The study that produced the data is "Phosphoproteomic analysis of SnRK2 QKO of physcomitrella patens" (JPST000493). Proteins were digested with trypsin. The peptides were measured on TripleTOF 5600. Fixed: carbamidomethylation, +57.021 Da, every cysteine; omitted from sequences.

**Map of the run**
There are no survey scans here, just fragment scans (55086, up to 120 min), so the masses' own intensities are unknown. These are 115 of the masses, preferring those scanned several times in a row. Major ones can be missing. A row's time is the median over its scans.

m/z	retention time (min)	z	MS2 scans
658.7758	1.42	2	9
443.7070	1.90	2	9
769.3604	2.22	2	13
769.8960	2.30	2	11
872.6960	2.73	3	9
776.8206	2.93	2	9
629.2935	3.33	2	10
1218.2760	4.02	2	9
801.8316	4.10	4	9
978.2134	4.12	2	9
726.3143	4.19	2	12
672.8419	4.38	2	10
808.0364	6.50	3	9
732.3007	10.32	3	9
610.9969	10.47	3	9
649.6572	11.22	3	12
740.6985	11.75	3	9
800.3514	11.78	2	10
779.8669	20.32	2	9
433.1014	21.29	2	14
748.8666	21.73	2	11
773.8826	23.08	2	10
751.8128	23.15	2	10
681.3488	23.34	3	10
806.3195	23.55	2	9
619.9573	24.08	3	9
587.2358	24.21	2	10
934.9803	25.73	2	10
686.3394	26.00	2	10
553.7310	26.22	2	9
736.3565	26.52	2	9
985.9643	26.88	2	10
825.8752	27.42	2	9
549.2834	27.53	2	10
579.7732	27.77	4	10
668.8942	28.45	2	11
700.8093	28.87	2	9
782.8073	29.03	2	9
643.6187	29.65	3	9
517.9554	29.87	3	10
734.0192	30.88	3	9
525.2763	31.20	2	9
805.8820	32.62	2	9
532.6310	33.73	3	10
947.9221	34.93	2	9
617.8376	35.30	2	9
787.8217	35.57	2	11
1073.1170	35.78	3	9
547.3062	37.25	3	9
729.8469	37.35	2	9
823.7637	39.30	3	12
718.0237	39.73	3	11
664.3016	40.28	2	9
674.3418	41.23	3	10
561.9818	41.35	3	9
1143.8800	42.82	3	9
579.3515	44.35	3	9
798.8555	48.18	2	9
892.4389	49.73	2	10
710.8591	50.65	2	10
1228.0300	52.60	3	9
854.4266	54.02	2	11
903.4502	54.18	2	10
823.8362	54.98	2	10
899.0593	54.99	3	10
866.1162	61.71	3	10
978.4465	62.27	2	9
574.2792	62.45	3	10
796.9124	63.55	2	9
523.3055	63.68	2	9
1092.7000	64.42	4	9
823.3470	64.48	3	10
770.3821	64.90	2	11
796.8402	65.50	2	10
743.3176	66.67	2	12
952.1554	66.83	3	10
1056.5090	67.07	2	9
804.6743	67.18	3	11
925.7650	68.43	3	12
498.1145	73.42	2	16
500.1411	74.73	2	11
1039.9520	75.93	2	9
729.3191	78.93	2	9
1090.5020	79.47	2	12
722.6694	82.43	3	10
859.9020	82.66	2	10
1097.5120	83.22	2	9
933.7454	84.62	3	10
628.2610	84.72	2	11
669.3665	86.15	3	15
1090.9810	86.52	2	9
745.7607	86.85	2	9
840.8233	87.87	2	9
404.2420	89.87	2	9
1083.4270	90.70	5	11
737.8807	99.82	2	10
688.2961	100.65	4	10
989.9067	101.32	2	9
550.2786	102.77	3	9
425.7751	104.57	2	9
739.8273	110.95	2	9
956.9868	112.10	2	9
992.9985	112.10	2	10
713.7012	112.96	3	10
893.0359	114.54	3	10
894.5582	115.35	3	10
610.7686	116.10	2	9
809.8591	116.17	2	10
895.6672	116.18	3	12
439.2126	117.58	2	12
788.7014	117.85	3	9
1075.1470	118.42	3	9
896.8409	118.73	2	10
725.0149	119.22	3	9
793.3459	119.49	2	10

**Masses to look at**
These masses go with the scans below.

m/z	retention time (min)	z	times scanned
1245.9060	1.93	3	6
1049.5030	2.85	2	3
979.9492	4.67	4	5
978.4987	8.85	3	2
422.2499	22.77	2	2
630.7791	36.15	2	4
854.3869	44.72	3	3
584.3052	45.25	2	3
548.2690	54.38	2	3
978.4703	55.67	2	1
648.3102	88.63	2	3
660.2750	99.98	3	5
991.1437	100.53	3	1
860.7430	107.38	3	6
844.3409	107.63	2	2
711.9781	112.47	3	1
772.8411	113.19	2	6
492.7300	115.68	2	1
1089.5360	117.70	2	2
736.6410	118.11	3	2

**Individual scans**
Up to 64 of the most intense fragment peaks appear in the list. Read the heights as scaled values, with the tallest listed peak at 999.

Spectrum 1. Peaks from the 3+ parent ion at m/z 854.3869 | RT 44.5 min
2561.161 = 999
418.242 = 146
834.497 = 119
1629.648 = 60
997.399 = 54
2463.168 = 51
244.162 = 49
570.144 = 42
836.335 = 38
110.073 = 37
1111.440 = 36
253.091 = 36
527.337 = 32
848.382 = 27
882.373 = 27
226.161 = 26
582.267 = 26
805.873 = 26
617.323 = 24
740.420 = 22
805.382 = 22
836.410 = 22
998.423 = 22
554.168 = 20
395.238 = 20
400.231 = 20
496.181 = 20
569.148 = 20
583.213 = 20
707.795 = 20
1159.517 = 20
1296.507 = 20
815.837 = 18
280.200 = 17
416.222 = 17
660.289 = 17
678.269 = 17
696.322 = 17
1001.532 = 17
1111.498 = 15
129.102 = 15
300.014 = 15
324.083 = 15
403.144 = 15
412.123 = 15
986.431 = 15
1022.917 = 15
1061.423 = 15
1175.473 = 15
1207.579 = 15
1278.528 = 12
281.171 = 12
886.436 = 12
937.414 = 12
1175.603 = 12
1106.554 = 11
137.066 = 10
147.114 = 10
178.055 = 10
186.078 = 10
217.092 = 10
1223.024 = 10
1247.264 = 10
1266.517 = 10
What each peak is:
110.073 immonium H
129.102 y1-H2O
147.114 y1
244.162 y2
253.091 b2
496.181 b4
583.213 b5
707.795 b12-H2O++
834.497 y8
848.382 parent-H2O+++
882.373 b7
997.399 b8
1061.423 b18++
1111.440 b9
1159.517 b20++
1629.648 b14-H3PO4
Proposed sequence: HDENSLWDNPSHQS[Phospho]PPLSPVPK [0.50] / HDENSLWDNPS[Phospho]HQSPPLSPVPK [0.35]
The fragments leave the site open.

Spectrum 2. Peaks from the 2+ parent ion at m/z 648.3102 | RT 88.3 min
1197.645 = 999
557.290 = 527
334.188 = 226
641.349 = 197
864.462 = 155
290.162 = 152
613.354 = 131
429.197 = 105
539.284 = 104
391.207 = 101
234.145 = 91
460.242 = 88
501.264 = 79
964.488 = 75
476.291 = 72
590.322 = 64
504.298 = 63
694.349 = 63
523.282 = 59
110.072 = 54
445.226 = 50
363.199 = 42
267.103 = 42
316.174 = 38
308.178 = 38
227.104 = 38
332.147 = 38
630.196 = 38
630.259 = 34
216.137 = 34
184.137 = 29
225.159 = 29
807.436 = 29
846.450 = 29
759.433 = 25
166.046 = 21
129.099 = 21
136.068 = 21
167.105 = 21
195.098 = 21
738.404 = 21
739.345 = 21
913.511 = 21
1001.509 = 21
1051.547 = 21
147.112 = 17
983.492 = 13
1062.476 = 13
What each peak is:
110.072 immonium H
147.112 y1
216.137 y2-H2O
227.104 int. PE
234.145 y2
334.188 b3-H3PO4
391.207 b4-H3PO4
460.242 y4
501.264 y9++
504.298 b5-H3PO4
539.284 y5-H2O
557.290 y5
641.349 b6-H3PO4
694.349 y6
738.404 b7-H3PO4
807.436 y7
846.450 y8-H2O
864.462 y8
964.488 b9-H3PO4
983.492 y9-H2O
1001.509 y9
1051.547 b10-H3PO4
1062.476 b9
Proposed sequence: T[Phospho]LHGLHPPESK [0.99]

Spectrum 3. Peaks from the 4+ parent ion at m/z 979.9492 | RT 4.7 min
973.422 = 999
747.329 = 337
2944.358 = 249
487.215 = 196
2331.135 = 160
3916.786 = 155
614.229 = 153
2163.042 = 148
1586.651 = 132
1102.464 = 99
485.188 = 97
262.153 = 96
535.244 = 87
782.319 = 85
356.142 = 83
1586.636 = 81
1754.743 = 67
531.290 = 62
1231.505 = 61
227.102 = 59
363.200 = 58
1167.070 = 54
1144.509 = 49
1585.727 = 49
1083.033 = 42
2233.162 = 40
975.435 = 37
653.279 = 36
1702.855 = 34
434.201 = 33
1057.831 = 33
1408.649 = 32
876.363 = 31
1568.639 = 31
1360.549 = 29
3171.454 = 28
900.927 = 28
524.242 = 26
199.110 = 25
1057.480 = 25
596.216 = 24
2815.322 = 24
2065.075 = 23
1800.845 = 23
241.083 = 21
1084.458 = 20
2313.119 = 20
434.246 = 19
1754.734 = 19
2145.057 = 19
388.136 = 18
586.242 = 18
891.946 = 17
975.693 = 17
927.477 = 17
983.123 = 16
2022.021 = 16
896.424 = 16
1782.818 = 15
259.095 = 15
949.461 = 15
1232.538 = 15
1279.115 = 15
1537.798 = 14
What each peak is:
227.102 int. PE
241.083 int. EE-H2O
259.095 int. EE
262.153 y2
363.200 int. PPPA
388.136 int. EEE
434.201 y4
485.188 int. PEEE
487.215 y9++
531.290 int. PPPAPA
535.244 y5
614.229 int. PEEEE
653.279 int. PAPEEE
747.329 y7
876.363 y8
900.927 b17++
949.461 b18++
973.422 y9
975.435 parent-H2O++++
975.693 parent-NH3++++
1057.480 b30+++
1084.458 y10-H2O
1102.464 y10
1231.505 y11
1279.115 b25++
1360.549 y12
1568.639 y14-H2O
1585.727 b30++
1586.651 y14
1702.855 b17-H3PO4
1754.734 y16
1782.818 b17-H2O
1800.845 b17
2065.075 b21-H3PO4
2145.057 b21-H2O
2163.042 b21
2233.162 b23-H3PO4
2313.119 b23-H2O
2331.135 b23
2815.322 b27
2944.358 b28
3916.786 parent
Proposed sequence: AAS[Phospho]PATSKPEPKPVEETPPPAPAPEEEEPEPDTGDSR [0.45] / AASPATSKPEPKPVEET[Phospho]PPPAPAPEEEEPEPDTGDSR [0.20] / AASPATS[Phospho]KPEPKPVEETPPPAPAPEEEEPEPDTGDSR [0.15] / AASPAT[Phospho]SKPEPKPVEETPPPAPAPEEEEPEPDTGDSR [0.10]
The fragments leave the site open.

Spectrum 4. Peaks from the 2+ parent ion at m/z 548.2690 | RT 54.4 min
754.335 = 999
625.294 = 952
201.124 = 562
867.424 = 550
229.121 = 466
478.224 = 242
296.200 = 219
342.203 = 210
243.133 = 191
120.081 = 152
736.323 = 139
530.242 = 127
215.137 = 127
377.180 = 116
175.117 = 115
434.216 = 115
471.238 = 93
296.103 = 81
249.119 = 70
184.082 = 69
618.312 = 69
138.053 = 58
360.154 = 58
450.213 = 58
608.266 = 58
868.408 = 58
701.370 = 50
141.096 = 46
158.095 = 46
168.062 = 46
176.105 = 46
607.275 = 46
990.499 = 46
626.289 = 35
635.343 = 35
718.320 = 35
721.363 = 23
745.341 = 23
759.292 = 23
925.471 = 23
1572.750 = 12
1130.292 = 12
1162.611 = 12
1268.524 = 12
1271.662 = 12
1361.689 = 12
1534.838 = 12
What each peak is:
120.081 immonium F
158.095 y1-NH3
175.117 y1
201.124 a2
215.137 int. LE-CO
229.121 b2
243.133 int. LE
342.203 b3
360.154 y3-NH3
377.180 y3
434.216 y7++
471.238 b4
478.224 y4
607.275 y5-H2O
608.266 y5-NH3
618.312 b5
625.294 y5
736.323 y6-H2O
754.335 y6
867.424 y7
Proposed sequence: DLLEFTSDR [0.99]

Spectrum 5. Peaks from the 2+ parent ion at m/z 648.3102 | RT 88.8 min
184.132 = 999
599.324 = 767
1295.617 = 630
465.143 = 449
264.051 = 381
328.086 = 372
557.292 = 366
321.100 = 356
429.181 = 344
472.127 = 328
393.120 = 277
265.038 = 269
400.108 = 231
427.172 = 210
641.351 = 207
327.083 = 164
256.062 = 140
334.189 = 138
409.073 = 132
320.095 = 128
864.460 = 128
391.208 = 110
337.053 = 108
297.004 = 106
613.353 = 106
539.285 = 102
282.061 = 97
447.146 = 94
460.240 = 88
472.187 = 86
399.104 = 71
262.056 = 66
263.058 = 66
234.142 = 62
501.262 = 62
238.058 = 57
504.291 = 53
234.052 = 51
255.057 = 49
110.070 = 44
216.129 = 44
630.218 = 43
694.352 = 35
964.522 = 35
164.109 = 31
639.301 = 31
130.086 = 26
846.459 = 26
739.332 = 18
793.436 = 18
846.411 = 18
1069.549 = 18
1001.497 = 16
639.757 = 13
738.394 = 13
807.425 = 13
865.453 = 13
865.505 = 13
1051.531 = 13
The same precursor as scan 2. Shared peaks include that scan's y2, y4, y5, y6, y7, y8, y9 and y9++.
What each peak is:
110.070 immonium H
130.086 y1-NH3
234.142 y2
334.189 b3-H3PO4
391.208 b4-H3PO4
460.240 y4
501.262 y9++
504.291 b5-H3PO4
539.285 y5-H2O
557.292 y5
599.324 parent-H3PO4++
639.301 parent-H2O++
641.351 b6-H3PO4
694.352 y6
738.394 b7-H3PO4
739.332 b6
807.425 y7
846.459 y8-H2O
864.460 y8
1001.497 y9
1051.531 b10-H3PO4
1295.617 parent
Proposed sequence: T[Phospho]LHGLHPPESK [0.99]

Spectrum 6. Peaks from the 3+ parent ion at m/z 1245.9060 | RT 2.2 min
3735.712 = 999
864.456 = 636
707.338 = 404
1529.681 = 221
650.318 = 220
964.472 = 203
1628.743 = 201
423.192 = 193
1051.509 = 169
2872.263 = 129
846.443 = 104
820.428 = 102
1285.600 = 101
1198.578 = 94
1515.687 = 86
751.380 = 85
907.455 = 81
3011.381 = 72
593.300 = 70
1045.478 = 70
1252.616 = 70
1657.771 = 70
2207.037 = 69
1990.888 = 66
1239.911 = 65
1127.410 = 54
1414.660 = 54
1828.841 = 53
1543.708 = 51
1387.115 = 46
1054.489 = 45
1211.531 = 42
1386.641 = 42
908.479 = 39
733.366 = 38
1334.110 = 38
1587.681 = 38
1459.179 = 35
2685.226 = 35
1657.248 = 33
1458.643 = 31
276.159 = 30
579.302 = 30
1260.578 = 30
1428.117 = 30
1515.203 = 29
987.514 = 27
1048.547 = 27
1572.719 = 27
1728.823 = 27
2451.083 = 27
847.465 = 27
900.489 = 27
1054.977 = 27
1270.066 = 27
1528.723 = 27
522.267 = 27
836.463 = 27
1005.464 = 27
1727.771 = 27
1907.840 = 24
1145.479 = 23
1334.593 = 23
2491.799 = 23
What each peak is: no assignments
Proposed sequence: no confident match

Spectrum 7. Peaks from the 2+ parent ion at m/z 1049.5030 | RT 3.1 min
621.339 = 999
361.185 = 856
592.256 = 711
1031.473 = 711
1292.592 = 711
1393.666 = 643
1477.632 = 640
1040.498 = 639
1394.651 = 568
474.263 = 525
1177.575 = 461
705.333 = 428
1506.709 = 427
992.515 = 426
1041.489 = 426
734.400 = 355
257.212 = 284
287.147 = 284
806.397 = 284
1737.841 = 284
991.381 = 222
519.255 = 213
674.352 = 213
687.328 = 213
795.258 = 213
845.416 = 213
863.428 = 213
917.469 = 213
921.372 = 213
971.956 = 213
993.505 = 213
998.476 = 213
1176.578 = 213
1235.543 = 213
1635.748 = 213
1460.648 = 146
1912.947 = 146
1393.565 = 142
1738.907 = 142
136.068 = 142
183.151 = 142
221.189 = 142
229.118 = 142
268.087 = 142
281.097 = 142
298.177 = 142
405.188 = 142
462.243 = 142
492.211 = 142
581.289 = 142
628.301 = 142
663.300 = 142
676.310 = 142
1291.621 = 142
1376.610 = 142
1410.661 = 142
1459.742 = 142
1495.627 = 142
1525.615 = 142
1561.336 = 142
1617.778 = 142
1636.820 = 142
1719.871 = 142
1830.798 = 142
What each peak is:
361.185 y3
474.263 y4
592.256 b5
621.339 y5
687.328 b6-H2O
705.333 b6
806.397 b7
992.515 y8
1040.498 parent-H2O++
1177.575 y10
1235.543 b11
1292.592 y11
1376.610 y12-NH3
1393.666 y12
1460.648 b13-NH3
1617.778 y14-H2O
1737.841 b15
Proposed sequence: SVFEEITDGQEEIFIGER [0.99]

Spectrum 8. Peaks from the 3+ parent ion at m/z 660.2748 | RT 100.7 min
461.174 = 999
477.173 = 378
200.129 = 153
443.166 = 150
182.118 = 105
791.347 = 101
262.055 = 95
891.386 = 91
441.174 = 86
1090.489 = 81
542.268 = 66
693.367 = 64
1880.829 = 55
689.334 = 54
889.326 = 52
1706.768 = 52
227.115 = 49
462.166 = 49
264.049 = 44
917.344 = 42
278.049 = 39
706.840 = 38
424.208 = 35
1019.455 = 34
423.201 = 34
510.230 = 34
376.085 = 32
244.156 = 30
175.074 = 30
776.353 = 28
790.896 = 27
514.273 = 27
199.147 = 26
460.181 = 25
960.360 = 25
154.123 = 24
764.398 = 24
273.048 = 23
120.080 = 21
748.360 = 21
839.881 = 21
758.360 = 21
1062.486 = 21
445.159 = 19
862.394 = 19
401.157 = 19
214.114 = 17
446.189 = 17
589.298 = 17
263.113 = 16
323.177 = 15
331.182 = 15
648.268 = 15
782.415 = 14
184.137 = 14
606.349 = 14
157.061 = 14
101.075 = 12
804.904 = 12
What each peak is:
120.080 immonium F
175.074 y2-H3PO4
227.115 b2-NH3
273.048 y2
323.177 b3-H2O
445.159 y7++
510.230 b10++
514.273 a6
542.268 b6
689.334 b7
706.840 b14-H3PO4++
758.360 b8-H2O
791.347 y7-H3PO4
804.904 b16-H3PO4++
862.394 y8-H3PO4
889.326 y7
891.386 b9
960.360 y8
1019.455 b10
1090.489 b11
1706.768 b16
Proposed sequence: SRPSGGFSDQAPRS[Phospho]PVS[Phospho]S [0.75] / SRPSGGFSDQAPRS[Phospho]PVSS[Phospho] [0.15]
The fragments leave the site open.

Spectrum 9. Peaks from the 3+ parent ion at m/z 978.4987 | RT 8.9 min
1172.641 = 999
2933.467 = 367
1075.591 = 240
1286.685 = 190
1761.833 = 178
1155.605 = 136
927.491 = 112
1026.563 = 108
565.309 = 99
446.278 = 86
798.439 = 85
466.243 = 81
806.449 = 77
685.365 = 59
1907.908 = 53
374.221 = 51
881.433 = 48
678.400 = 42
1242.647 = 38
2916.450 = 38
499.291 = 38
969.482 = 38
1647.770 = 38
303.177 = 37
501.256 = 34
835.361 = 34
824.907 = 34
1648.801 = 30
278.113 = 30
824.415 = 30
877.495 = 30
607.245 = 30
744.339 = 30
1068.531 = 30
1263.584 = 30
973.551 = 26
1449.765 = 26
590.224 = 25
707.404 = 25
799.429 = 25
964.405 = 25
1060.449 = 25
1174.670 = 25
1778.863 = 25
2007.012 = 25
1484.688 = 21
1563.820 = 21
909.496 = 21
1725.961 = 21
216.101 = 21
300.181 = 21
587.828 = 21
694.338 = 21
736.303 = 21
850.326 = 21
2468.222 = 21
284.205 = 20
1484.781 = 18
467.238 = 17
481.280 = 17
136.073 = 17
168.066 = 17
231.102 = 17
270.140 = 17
What each peak is:
136.073 immonium Y
278.113 int. NY
303.177 y2
466.243 y3
481.280 b5-H2O
499.291 b5
565.309 y4
678.400 y5
685.365 b6
798.439 b7
806.449 y6
877.495 y7
881.433 y15-NH3++
909.496 b8-H2O
927.491 b8
1026.563 b9
1068.531 y18++
1075.591 y9
1155.605 b10
1172.641 y10
1242.647 b11
1286.685 y11
1449.765 y12
1563.820 y13
1647.770 b14
1761.833 b15
1778.863 y15
1907.908 y16
2007.012 y17
2468.222 b22
2933.467 parent
Proposed sequence: ALVSQWLEVESQNYNPPTAQIVYQR [0.99]

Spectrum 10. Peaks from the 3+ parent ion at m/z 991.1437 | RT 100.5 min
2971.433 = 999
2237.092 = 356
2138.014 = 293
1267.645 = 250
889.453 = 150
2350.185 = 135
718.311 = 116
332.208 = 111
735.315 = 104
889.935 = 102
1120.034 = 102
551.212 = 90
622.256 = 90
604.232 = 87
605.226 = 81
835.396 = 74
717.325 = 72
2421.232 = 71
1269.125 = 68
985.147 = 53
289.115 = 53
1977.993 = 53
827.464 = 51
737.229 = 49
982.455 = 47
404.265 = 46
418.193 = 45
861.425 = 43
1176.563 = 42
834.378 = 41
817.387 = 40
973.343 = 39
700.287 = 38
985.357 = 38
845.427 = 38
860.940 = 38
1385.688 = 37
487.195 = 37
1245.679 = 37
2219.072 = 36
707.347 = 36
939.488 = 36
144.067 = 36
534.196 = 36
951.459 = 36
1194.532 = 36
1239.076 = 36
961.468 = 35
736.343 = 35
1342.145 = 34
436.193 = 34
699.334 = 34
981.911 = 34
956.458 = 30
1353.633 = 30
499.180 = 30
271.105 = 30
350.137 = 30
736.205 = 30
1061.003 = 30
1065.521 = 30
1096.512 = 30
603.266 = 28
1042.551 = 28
What each peak is:
271.105 b3-H2O
289.115 b3
350.137 int. SFD
551.212 b5
604.232 b6-H2O
605.226 b6-NH3
622.256 b6
717.325 b7-H2O
718.311 b7-NH3
817.387 b8-NH3
827.464 y8
860.940 y17++
889.453 y18++
985.147 parent-H2O+++
1061.003 y21-NH3++
1194.532 b11
1267.645 y12
1342.145 y26++
1385.688 y27++
1977.993 y20
2138.014 y21
2219.072 y22-H2O
2237.092 y22
2350.185 y23
2421.232 y24
2971.433 parent
Proposed sequence: SNSFDAIVCTVGGGTTHPEVDKDGPINLA [0.90]

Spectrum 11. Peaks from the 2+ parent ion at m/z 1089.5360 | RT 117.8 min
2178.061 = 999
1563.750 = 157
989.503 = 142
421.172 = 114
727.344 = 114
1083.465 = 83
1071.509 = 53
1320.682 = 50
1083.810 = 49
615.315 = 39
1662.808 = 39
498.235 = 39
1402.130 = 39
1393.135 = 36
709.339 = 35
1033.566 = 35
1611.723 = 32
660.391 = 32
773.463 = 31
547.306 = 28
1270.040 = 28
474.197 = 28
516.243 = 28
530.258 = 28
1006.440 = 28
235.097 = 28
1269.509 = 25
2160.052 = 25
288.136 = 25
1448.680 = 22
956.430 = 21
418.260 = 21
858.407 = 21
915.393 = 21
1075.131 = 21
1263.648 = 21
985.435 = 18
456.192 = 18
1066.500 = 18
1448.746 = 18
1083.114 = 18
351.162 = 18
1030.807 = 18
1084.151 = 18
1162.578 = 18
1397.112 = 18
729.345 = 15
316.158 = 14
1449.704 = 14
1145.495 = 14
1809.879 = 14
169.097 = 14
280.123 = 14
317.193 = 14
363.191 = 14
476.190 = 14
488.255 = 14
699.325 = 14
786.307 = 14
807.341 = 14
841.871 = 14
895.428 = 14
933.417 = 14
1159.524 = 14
What each peak is:
351.162 b4-H2O
418.260 y4
498.235 b5-H2O
516.243 b5
530.258 int. PAFVD
547.306 y5
615.315 b6
660.391 y6
773.463 y7
858.407 b8
989.503 y18++
1033.566 y9
1145.495 b11
1263.648 y11
1320.682 y12
1448.746 y13
1563.750 y14
1662.808 y15
1809.879 y16
2178.061 parent
Proposed sequence: EAPAFVDQGTEMEILETGIK [0.99]

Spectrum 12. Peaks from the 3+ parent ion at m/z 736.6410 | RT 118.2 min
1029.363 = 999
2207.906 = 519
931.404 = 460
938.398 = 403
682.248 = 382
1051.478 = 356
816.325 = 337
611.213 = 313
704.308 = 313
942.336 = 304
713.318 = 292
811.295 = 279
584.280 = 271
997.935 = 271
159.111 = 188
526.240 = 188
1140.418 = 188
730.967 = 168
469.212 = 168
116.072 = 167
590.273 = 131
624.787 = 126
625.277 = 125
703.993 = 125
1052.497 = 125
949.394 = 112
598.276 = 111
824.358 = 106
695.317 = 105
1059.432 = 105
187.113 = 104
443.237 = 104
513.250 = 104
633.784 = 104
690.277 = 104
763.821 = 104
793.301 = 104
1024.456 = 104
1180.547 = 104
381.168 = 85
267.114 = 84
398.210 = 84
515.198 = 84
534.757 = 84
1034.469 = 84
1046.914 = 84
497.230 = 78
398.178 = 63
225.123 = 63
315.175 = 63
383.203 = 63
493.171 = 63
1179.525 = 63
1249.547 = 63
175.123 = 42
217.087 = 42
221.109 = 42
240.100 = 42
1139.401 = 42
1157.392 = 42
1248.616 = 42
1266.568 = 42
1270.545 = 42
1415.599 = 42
What each peak is:
116.072 y1
159.111 a2
398.210 y4-H3PO4
513.250 y5-H3PO4
515.198 y9++
526.240 b9++
584.280 y6-H3PO4
590.273 b10++
611.213 y5
624.787 b11-H2O++
625.277 b11-NH3++
633.784 b11++
682.248 y6
703.993 parent-H3PO4+++
713.318 y7-H3PO4
730.967 parent-NH3+++
763.821 b13++
793.301 y7-H2O
811.295 y7
824.358 b7
931.404 y9-H3PO4
938.398 b8
942.336 y8
997.935 b18-H3PO4++
1029.363 y9
1034.469 b9-NH3
1046.914 b18++
1051.478 b9
1059.432 y10-H3PO4
1139.401 y10-H2O
1140.418 y10-NH3
1179.525 b10
1249.547 b11-NH3
1266.568 b11
2207.906 parent
Proposed sequence: SVQQHEDNLQSMEADRGS[Phospho]P [0.99]

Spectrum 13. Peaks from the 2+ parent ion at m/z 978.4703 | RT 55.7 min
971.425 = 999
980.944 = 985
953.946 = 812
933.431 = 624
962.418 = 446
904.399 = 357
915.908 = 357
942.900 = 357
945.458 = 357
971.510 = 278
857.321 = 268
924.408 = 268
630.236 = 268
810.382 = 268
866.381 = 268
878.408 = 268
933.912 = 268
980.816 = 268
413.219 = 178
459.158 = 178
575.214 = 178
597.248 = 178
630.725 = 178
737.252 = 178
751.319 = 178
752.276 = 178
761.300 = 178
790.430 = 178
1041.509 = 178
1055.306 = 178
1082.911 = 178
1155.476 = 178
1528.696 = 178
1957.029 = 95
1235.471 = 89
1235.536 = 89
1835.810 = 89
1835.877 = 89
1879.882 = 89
What each peak is: no assignments
Proposed sequence: unidentified

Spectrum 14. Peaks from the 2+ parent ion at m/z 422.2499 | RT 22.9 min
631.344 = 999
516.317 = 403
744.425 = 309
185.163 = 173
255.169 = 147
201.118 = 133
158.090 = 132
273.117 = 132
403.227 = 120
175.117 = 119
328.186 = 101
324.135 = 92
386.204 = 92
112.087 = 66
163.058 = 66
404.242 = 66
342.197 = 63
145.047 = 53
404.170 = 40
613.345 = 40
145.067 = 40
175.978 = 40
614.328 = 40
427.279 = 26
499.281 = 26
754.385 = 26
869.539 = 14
What each peak is:
112.087 immonium R-NH3
158.090 y1-NH3
175.117 y1
185.163 a2
273.117 y2-NH3
328.186 b3
386.204 y3-NH3
403.227 y3
499.281 y4-NH3
516.317 y4
631.344 y5
744.425 y6
Proposed sequence: VLDLIDR [0.99]

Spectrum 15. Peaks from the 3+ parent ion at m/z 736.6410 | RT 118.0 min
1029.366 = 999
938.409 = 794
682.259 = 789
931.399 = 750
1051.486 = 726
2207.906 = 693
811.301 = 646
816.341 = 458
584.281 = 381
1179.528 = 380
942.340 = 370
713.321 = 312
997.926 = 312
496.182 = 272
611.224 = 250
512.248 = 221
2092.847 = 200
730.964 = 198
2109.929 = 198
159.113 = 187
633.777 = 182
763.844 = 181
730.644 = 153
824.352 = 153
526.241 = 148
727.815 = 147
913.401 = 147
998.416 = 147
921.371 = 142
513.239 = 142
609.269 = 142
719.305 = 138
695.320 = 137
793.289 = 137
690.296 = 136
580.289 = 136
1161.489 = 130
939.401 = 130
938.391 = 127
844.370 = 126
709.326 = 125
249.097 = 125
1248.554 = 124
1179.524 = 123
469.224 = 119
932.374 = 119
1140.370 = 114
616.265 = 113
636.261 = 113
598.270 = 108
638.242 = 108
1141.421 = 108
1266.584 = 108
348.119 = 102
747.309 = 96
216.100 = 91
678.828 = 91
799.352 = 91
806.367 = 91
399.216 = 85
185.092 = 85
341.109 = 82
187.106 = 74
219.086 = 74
The same precursor as scan 12 and at about the same time. The peaks in common include that scan's b10, b11, b11++, y5, y6, y7, y8 and y9.
What each peak is:
159.113 a2
185.092 y2-H3PO4
187.106 b2
216.100 int. QS
496.182 y4
513.239 y5-H3PO4
526.241 b9++
580.289 b5
584.281 y6-H3PO4
611.224 y5
633.777 b11++
682.259 y6
690.296 b12-H2O++
709.326 b6
713.321 y7-H3PO4
730.644 parent-H2O+++
730.964 parent-NH3+++
763.844 b13++
793.289 y7-H2O
799.352 b14++
811.301 y7
824.352 b7
844.370 y8-H3PO4
921.371 b8-NH3
931.399 y9-H3PO4
938.391 b8
939.401 b8 iso1
942.340 y8
997.926 b18-H3PO4++
1029.366 y9
1051.486 b9
1179.528 b10
1248.554 b11-H2O
1266.584 b11
2092.847 b18
2207.906 parent
Proposed sequence: SVQQHEDNLQSMEADRGS[Phospho]P [0.99]

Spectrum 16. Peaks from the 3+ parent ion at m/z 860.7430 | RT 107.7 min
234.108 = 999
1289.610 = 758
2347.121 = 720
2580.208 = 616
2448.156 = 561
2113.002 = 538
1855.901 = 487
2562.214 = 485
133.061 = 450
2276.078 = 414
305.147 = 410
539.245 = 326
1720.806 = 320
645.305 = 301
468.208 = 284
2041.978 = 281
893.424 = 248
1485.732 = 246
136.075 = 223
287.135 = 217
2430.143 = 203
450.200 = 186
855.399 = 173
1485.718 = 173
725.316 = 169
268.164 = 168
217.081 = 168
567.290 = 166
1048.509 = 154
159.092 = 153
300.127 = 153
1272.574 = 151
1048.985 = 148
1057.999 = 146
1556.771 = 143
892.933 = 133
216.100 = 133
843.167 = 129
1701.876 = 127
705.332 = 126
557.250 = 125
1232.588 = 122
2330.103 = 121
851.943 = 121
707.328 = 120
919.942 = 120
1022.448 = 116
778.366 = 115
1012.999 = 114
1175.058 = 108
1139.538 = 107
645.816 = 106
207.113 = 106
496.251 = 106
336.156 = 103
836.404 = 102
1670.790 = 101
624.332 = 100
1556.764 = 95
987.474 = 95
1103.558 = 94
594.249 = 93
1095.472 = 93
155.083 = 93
What each peak is:
133.061 y1
136.075 immonium Y
155.083 b2
159.092 immonium W
216.100 y2-H2O
217.081 y2-NH3
234.108 y2
268.164 b3
287.135 y3-H2O
300.127 int. ANN
305.147 y3
336.156 int. YAT
450.200 y4-H2O
468.208 y4
496.251 int. PVANN
539.245 y5
567.290 int. PVANNA
624.332 b6
645.305 b12++
707.328 y6-H2O
725.316 y6
778.366 y7-H2O
855.399 y16-H2O++
892.933 b17++
919.942 b18-NH3++
1048.509 b20-NH3++
1095.472 y10
1103.558 b10
1272.574 b12-NH3
1289.610 b12
1485.732 b14
1556.771 b15
1670.790 b16
1855.901 b18
2041.978 b19
2113.002 b20
2276.078 b21
2330.103 b22-NH3
2347.121 b22
2430.143 b23-H2O
2448.156 b23
2580.208 parent
Proposed sequence: GPLENLNDHLADPVANNAWAYATN [0.99]

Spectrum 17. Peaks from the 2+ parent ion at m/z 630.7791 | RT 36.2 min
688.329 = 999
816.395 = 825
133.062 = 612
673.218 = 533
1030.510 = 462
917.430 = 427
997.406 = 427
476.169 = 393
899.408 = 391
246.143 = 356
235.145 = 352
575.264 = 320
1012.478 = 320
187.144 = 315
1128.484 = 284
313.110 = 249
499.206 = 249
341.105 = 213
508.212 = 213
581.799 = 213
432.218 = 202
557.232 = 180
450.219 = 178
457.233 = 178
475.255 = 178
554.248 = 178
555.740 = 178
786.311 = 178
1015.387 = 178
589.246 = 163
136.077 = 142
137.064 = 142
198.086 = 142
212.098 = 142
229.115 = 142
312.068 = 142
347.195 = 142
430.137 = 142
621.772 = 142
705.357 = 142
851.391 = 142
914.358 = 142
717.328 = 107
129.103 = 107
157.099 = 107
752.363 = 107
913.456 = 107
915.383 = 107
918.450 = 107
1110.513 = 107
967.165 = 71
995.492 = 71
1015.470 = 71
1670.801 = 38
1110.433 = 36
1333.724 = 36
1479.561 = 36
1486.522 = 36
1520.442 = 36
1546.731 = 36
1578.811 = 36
What each peak is:
133.062 y1
136.077 immonium Y
229.115 y2-NH3
235.145 a2
246.143 y2
347.195 y3
430.137 b3
457.233 y4-H2O
475.255 y4
581.799 parent-H3PO4++
621.772 parent-H2O++
673.218 b6
688.329 b7-H3PO4
786.311 b7
816.395 b8-H3PO4
914.358 b8
917.430 b9-H3PO4
997.406 b9-H2O
1030.510 b10-H3PO4
1128.484 b10
Proposed sequence: VYS[Phospho]AGDIQTLN [0.98]

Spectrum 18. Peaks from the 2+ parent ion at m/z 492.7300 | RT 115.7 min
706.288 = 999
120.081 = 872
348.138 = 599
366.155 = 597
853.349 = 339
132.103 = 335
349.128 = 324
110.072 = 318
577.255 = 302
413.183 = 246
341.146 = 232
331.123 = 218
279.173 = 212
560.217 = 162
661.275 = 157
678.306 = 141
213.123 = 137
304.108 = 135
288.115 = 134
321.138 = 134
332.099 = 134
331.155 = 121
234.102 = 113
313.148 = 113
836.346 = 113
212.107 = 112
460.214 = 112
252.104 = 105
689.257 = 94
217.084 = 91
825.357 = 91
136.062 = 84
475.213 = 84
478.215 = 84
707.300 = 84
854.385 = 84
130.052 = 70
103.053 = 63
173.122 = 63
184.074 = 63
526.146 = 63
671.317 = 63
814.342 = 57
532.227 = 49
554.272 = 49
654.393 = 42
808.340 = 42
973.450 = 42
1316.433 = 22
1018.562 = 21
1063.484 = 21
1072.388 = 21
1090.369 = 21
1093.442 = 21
What each peak is:
110.072 immonium H
120.081 immonium F
132.103 y1
212.107 int. PN
279.173 y2
341.146 int. PNE
348.138 b3-H2O
349.128 b3-NH3
366.155 b3
560.217 b5-NH3
577.255 b5
689.257 b6-NH3
706.288 b6
836.346 b7-NH3
Proposed sequence: NNHPNEFL [0.90]

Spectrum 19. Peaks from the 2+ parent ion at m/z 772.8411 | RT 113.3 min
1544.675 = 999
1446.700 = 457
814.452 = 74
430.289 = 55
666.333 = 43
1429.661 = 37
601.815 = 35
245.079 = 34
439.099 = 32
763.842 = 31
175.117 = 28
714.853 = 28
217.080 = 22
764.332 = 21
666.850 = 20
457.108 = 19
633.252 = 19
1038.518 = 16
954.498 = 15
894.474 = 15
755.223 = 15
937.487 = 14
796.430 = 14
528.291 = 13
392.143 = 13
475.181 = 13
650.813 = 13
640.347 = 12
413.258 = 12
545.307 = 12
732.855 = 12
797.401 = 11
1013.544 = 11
What each peak is:
175.117 y1
217.080 a2
245.079 b2
392.143 b3
413.258 y3-NH3
430.289 y3
475.181 b4-H2O
528.291 y4-NH3
545.307 y4
601.815 y11-H3PO4++
633.252 b6-H3PO4
650.813 y11++
666.333 y12-H3PO4++
763.842 parent-H2O++
764.332 parent-NH3++
796.430 y7-H2O
814.452 y7
954.498 y9-H3PO4
1429.661 y12
1544.675 parent
Proposed sequence: DEFTAS[Phospho]PTADVRR [0.90] / DEFT[Phospho]ASPTADVRR [0.05]
The fragments leave the site open.

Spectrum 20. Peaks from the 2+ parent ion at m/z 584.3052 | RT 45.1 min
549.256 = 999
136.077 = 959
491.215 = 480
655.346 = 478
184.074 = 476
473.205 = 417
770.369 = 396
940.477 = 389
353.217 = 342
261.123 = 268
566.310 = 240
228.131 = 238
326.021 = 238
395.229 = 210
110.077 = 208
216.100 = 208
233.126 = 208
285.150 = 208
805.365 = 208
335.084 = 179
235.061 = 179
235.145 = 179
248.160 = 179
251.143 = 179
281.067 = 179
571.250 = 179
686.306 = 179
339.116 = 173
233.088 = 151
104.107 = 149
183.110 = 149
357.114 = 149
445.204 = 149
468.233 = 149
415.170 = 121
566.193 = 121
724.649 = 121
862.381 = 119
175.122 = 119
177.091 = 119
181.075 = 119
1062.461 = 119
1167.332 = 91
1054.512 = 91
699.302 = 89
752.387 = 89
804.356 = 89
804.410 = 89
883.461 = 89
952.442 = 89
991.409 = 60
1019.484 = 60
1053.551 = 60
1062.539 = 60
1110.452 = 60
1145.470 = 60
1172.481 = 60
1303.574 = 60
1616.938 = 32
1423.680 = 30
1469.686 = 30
What each peak is:
136.077 immonium Y
228.131 b2
248.160 y2
395.229 y3
655.346 y5
770.369 y6
883.461 y7
940.477 y8
1054.512 y9
Proposed sequence: LNGLDPYFTK [0.99]

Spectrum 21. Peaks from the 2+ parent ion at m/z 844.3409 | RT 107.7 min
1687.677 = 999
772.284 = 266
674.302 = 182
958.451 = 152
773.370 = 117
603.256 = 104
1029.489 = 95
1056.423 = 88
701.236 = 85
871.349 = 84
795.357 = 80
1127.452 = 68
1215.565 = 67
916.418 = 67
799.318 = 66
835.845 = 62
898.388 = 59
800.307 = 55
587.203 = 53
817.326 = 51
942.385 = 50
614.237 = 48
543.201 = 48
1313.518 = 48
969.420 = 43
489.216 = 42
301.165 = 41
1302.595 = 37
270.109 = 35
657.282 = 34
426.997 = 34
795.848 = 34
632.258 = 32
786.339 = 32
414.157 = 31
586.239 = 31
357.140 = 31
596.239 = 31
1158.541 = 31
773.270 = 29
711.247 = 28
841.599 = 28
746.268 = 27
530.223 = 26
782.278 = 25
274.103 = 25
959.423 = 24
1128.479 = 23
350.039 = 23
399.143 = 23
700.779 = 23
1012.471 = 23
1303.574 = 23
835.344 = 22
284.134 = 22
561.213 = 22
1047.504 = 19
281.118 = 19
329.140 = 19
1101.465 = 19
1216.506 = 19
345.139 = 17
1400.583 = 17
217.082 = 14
What each peak is:
217.082 b2
270.109 b3-H2O
274.103 int. SGE
301.165 y3-H3PO4
345.139 int. ASGE
357.140 b4-H2O
399.143 y3
414.157 b5-H2O
489.216 y5-H3PO4
543.201 b6-H2O
561.213 b6
587.203 y5
603.256 y6-H3PO4
614.237 b7-H2O
632.258 b7
674.302 y7-H3PO4
700.779 y14++
701.236 y6
772.284 y7
773.370 y8-H3PO4
795.357 parent-H3PO4++
799.318 b9-H2O
800.307 b9-NH3
817.326 b9
835.344 parent-H2O++
871.349 y8
898.388 b10-H2O
916.418 b10
942.385 y9
958.451 y10-H3PO4
969.420 b11-H2O
1029.489 y11-H3PO4
1056.423 y10
1101.465 b12
1127.452 y11
1158.541 y12-H3PO4
1215.565 y13-H3PO4
1302.595 y14-H3PO4
1313.518 y13
1400.583 y14
1687.677 parent
Proposed sequence: ESASGEANAVANGMGS[Phospho]R [0.99]

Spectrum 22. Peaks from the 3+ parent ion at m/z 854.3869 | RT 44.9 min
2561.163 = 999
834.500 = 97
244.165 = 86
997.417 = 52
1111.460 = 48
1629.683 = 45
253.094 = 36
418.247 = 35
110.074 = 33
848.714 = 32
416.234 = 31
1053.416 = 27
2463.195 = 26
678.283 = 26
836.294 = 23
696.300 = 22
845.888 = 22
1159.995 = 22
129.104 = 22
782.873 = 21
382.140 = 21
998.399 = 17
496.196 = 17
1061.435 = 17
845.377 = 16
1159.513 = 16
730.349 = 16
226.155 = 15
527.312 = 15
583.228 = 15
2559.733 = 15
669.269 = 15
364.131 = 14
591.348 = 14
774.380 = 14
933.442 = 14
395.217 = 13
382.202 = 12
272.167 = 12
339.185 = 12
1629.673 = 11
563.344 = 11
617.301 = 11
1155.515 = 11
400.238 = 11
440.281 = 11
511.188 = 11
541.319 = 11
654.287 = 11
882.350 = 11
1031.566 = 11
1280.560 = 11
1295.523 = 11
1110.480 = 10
What each peak is:
110.074 immonium H
129.104 y1-H2O
226.155 y2-H2O
244.165 y2
253.094 b2
364.131 b3-H2O
382.140 b3
440.281 y4
527.312 y5
591.348 int. PPLSPV
678.283 b6-H2O
696.300 b6
774.380 y14-NH3++
782.873 y14++
834.500 y8
848.714 parent-NH3+++
933.442 y16++
997.417 b8
1061.435 b18++
1111.460 b9
1159.513 b20++
1295.523 b11
1629.673 b14-H3PO4
2561.163 parent
Proposed sequence: HDENSLWDNPSHQS[Phospho]PPLSPVPK [0.85]

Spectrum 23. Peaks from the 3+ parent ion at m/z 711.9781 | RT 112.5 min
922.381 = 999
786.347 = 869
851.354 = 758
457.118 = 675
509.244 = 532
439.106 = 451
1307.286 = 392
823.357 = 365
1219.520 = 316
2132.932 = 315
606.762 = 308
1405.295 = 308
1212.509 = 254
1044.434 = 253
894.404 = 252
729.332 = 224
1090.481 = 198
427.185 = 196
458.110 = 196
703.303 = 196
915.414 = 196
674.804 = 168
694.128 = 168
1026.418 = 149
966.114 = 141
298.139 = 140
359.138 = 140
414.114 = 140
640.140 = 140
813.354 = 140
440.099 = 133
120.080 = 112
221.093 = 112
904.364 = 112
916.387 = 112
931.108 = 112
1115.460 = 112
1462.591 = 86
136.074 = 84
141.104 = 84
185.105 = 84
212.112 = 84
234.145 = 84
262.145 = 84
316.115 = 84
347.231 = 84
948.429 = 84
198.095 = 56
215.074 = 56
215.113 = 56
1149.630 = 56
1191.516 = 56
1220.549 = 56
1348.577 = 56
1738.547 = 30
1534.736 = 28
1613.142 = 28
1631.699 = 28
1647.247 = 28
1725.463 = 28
What each peak is:
136.074 immonium Y
215.113 y2-NH3
221.093 int. YG
298.139 int. EAP
316.115 int. GEE
509.244 y5
606.762 y12++
703.303 b13++
729.332 y7
786.347 y8
813.354 b15++
823.357 a7
851.354 b7
904.364 b8-H2O
915.414 y9
922.381 b8
1026.418 y10-H2O
1044.434 y10
1090.481 b10
1115.460 y11
1191.516 a11
1212.509 y12
1219.520 b11
1348.577 b12
1462.591 b14
Proposed sequence: SRYGEEEAPAEEGGYGGYGR [0.90]

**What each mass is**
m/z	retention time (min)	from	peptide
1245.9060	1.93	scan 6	unassigned
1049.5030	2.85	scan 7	SVFEEITDGQEEIFIGER
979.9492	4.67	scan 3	AAS[Phospho]PATSKPEPKPVEETPPPAPAPEEEEPEPDTGDSR (site uncertain)
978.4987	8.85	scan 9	ALVSQWLEVESQNYNPPTAQIVYQR
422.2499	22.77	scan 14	VLDLIDR
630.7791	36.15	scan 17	VYS[Phospho]AGDIQTLN
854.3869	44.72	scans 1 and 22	HDENSLWDNPSHQS[Phospho]PPLSPVPK
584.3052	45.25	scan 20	LNGLDPYFTK
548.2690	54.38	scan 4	DLLEFTSDR
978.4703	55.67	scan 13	unassigned
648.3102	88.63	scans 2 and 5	T[Phospho]LHGLHPPESK
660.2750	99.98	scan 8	SRPSGGFSDQAPRS[Phospho]PVS[Phospho]S (site uncertain)
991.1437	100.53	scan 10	SNSFDAIVCTVGGGTTHPEVDKDGPINLA
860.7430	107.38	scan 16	GPLENLNDHLADPVANNAWAYATN
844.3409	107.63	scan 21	ESASGEANAVANGMGS[Phospho]R
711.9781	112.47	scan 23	SRYGEEEAPAEEGGYGGYGR
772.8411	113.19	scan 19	DEFTAS[Phospho]PTADVRR (site uncertain)
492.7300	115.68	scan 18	NNHPNEFL
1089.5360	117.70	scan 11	EAPAFVDQGTEMEILETGIK
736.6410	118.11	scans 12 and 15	SVQQHEDNLQSMEADRGS[Phospho]P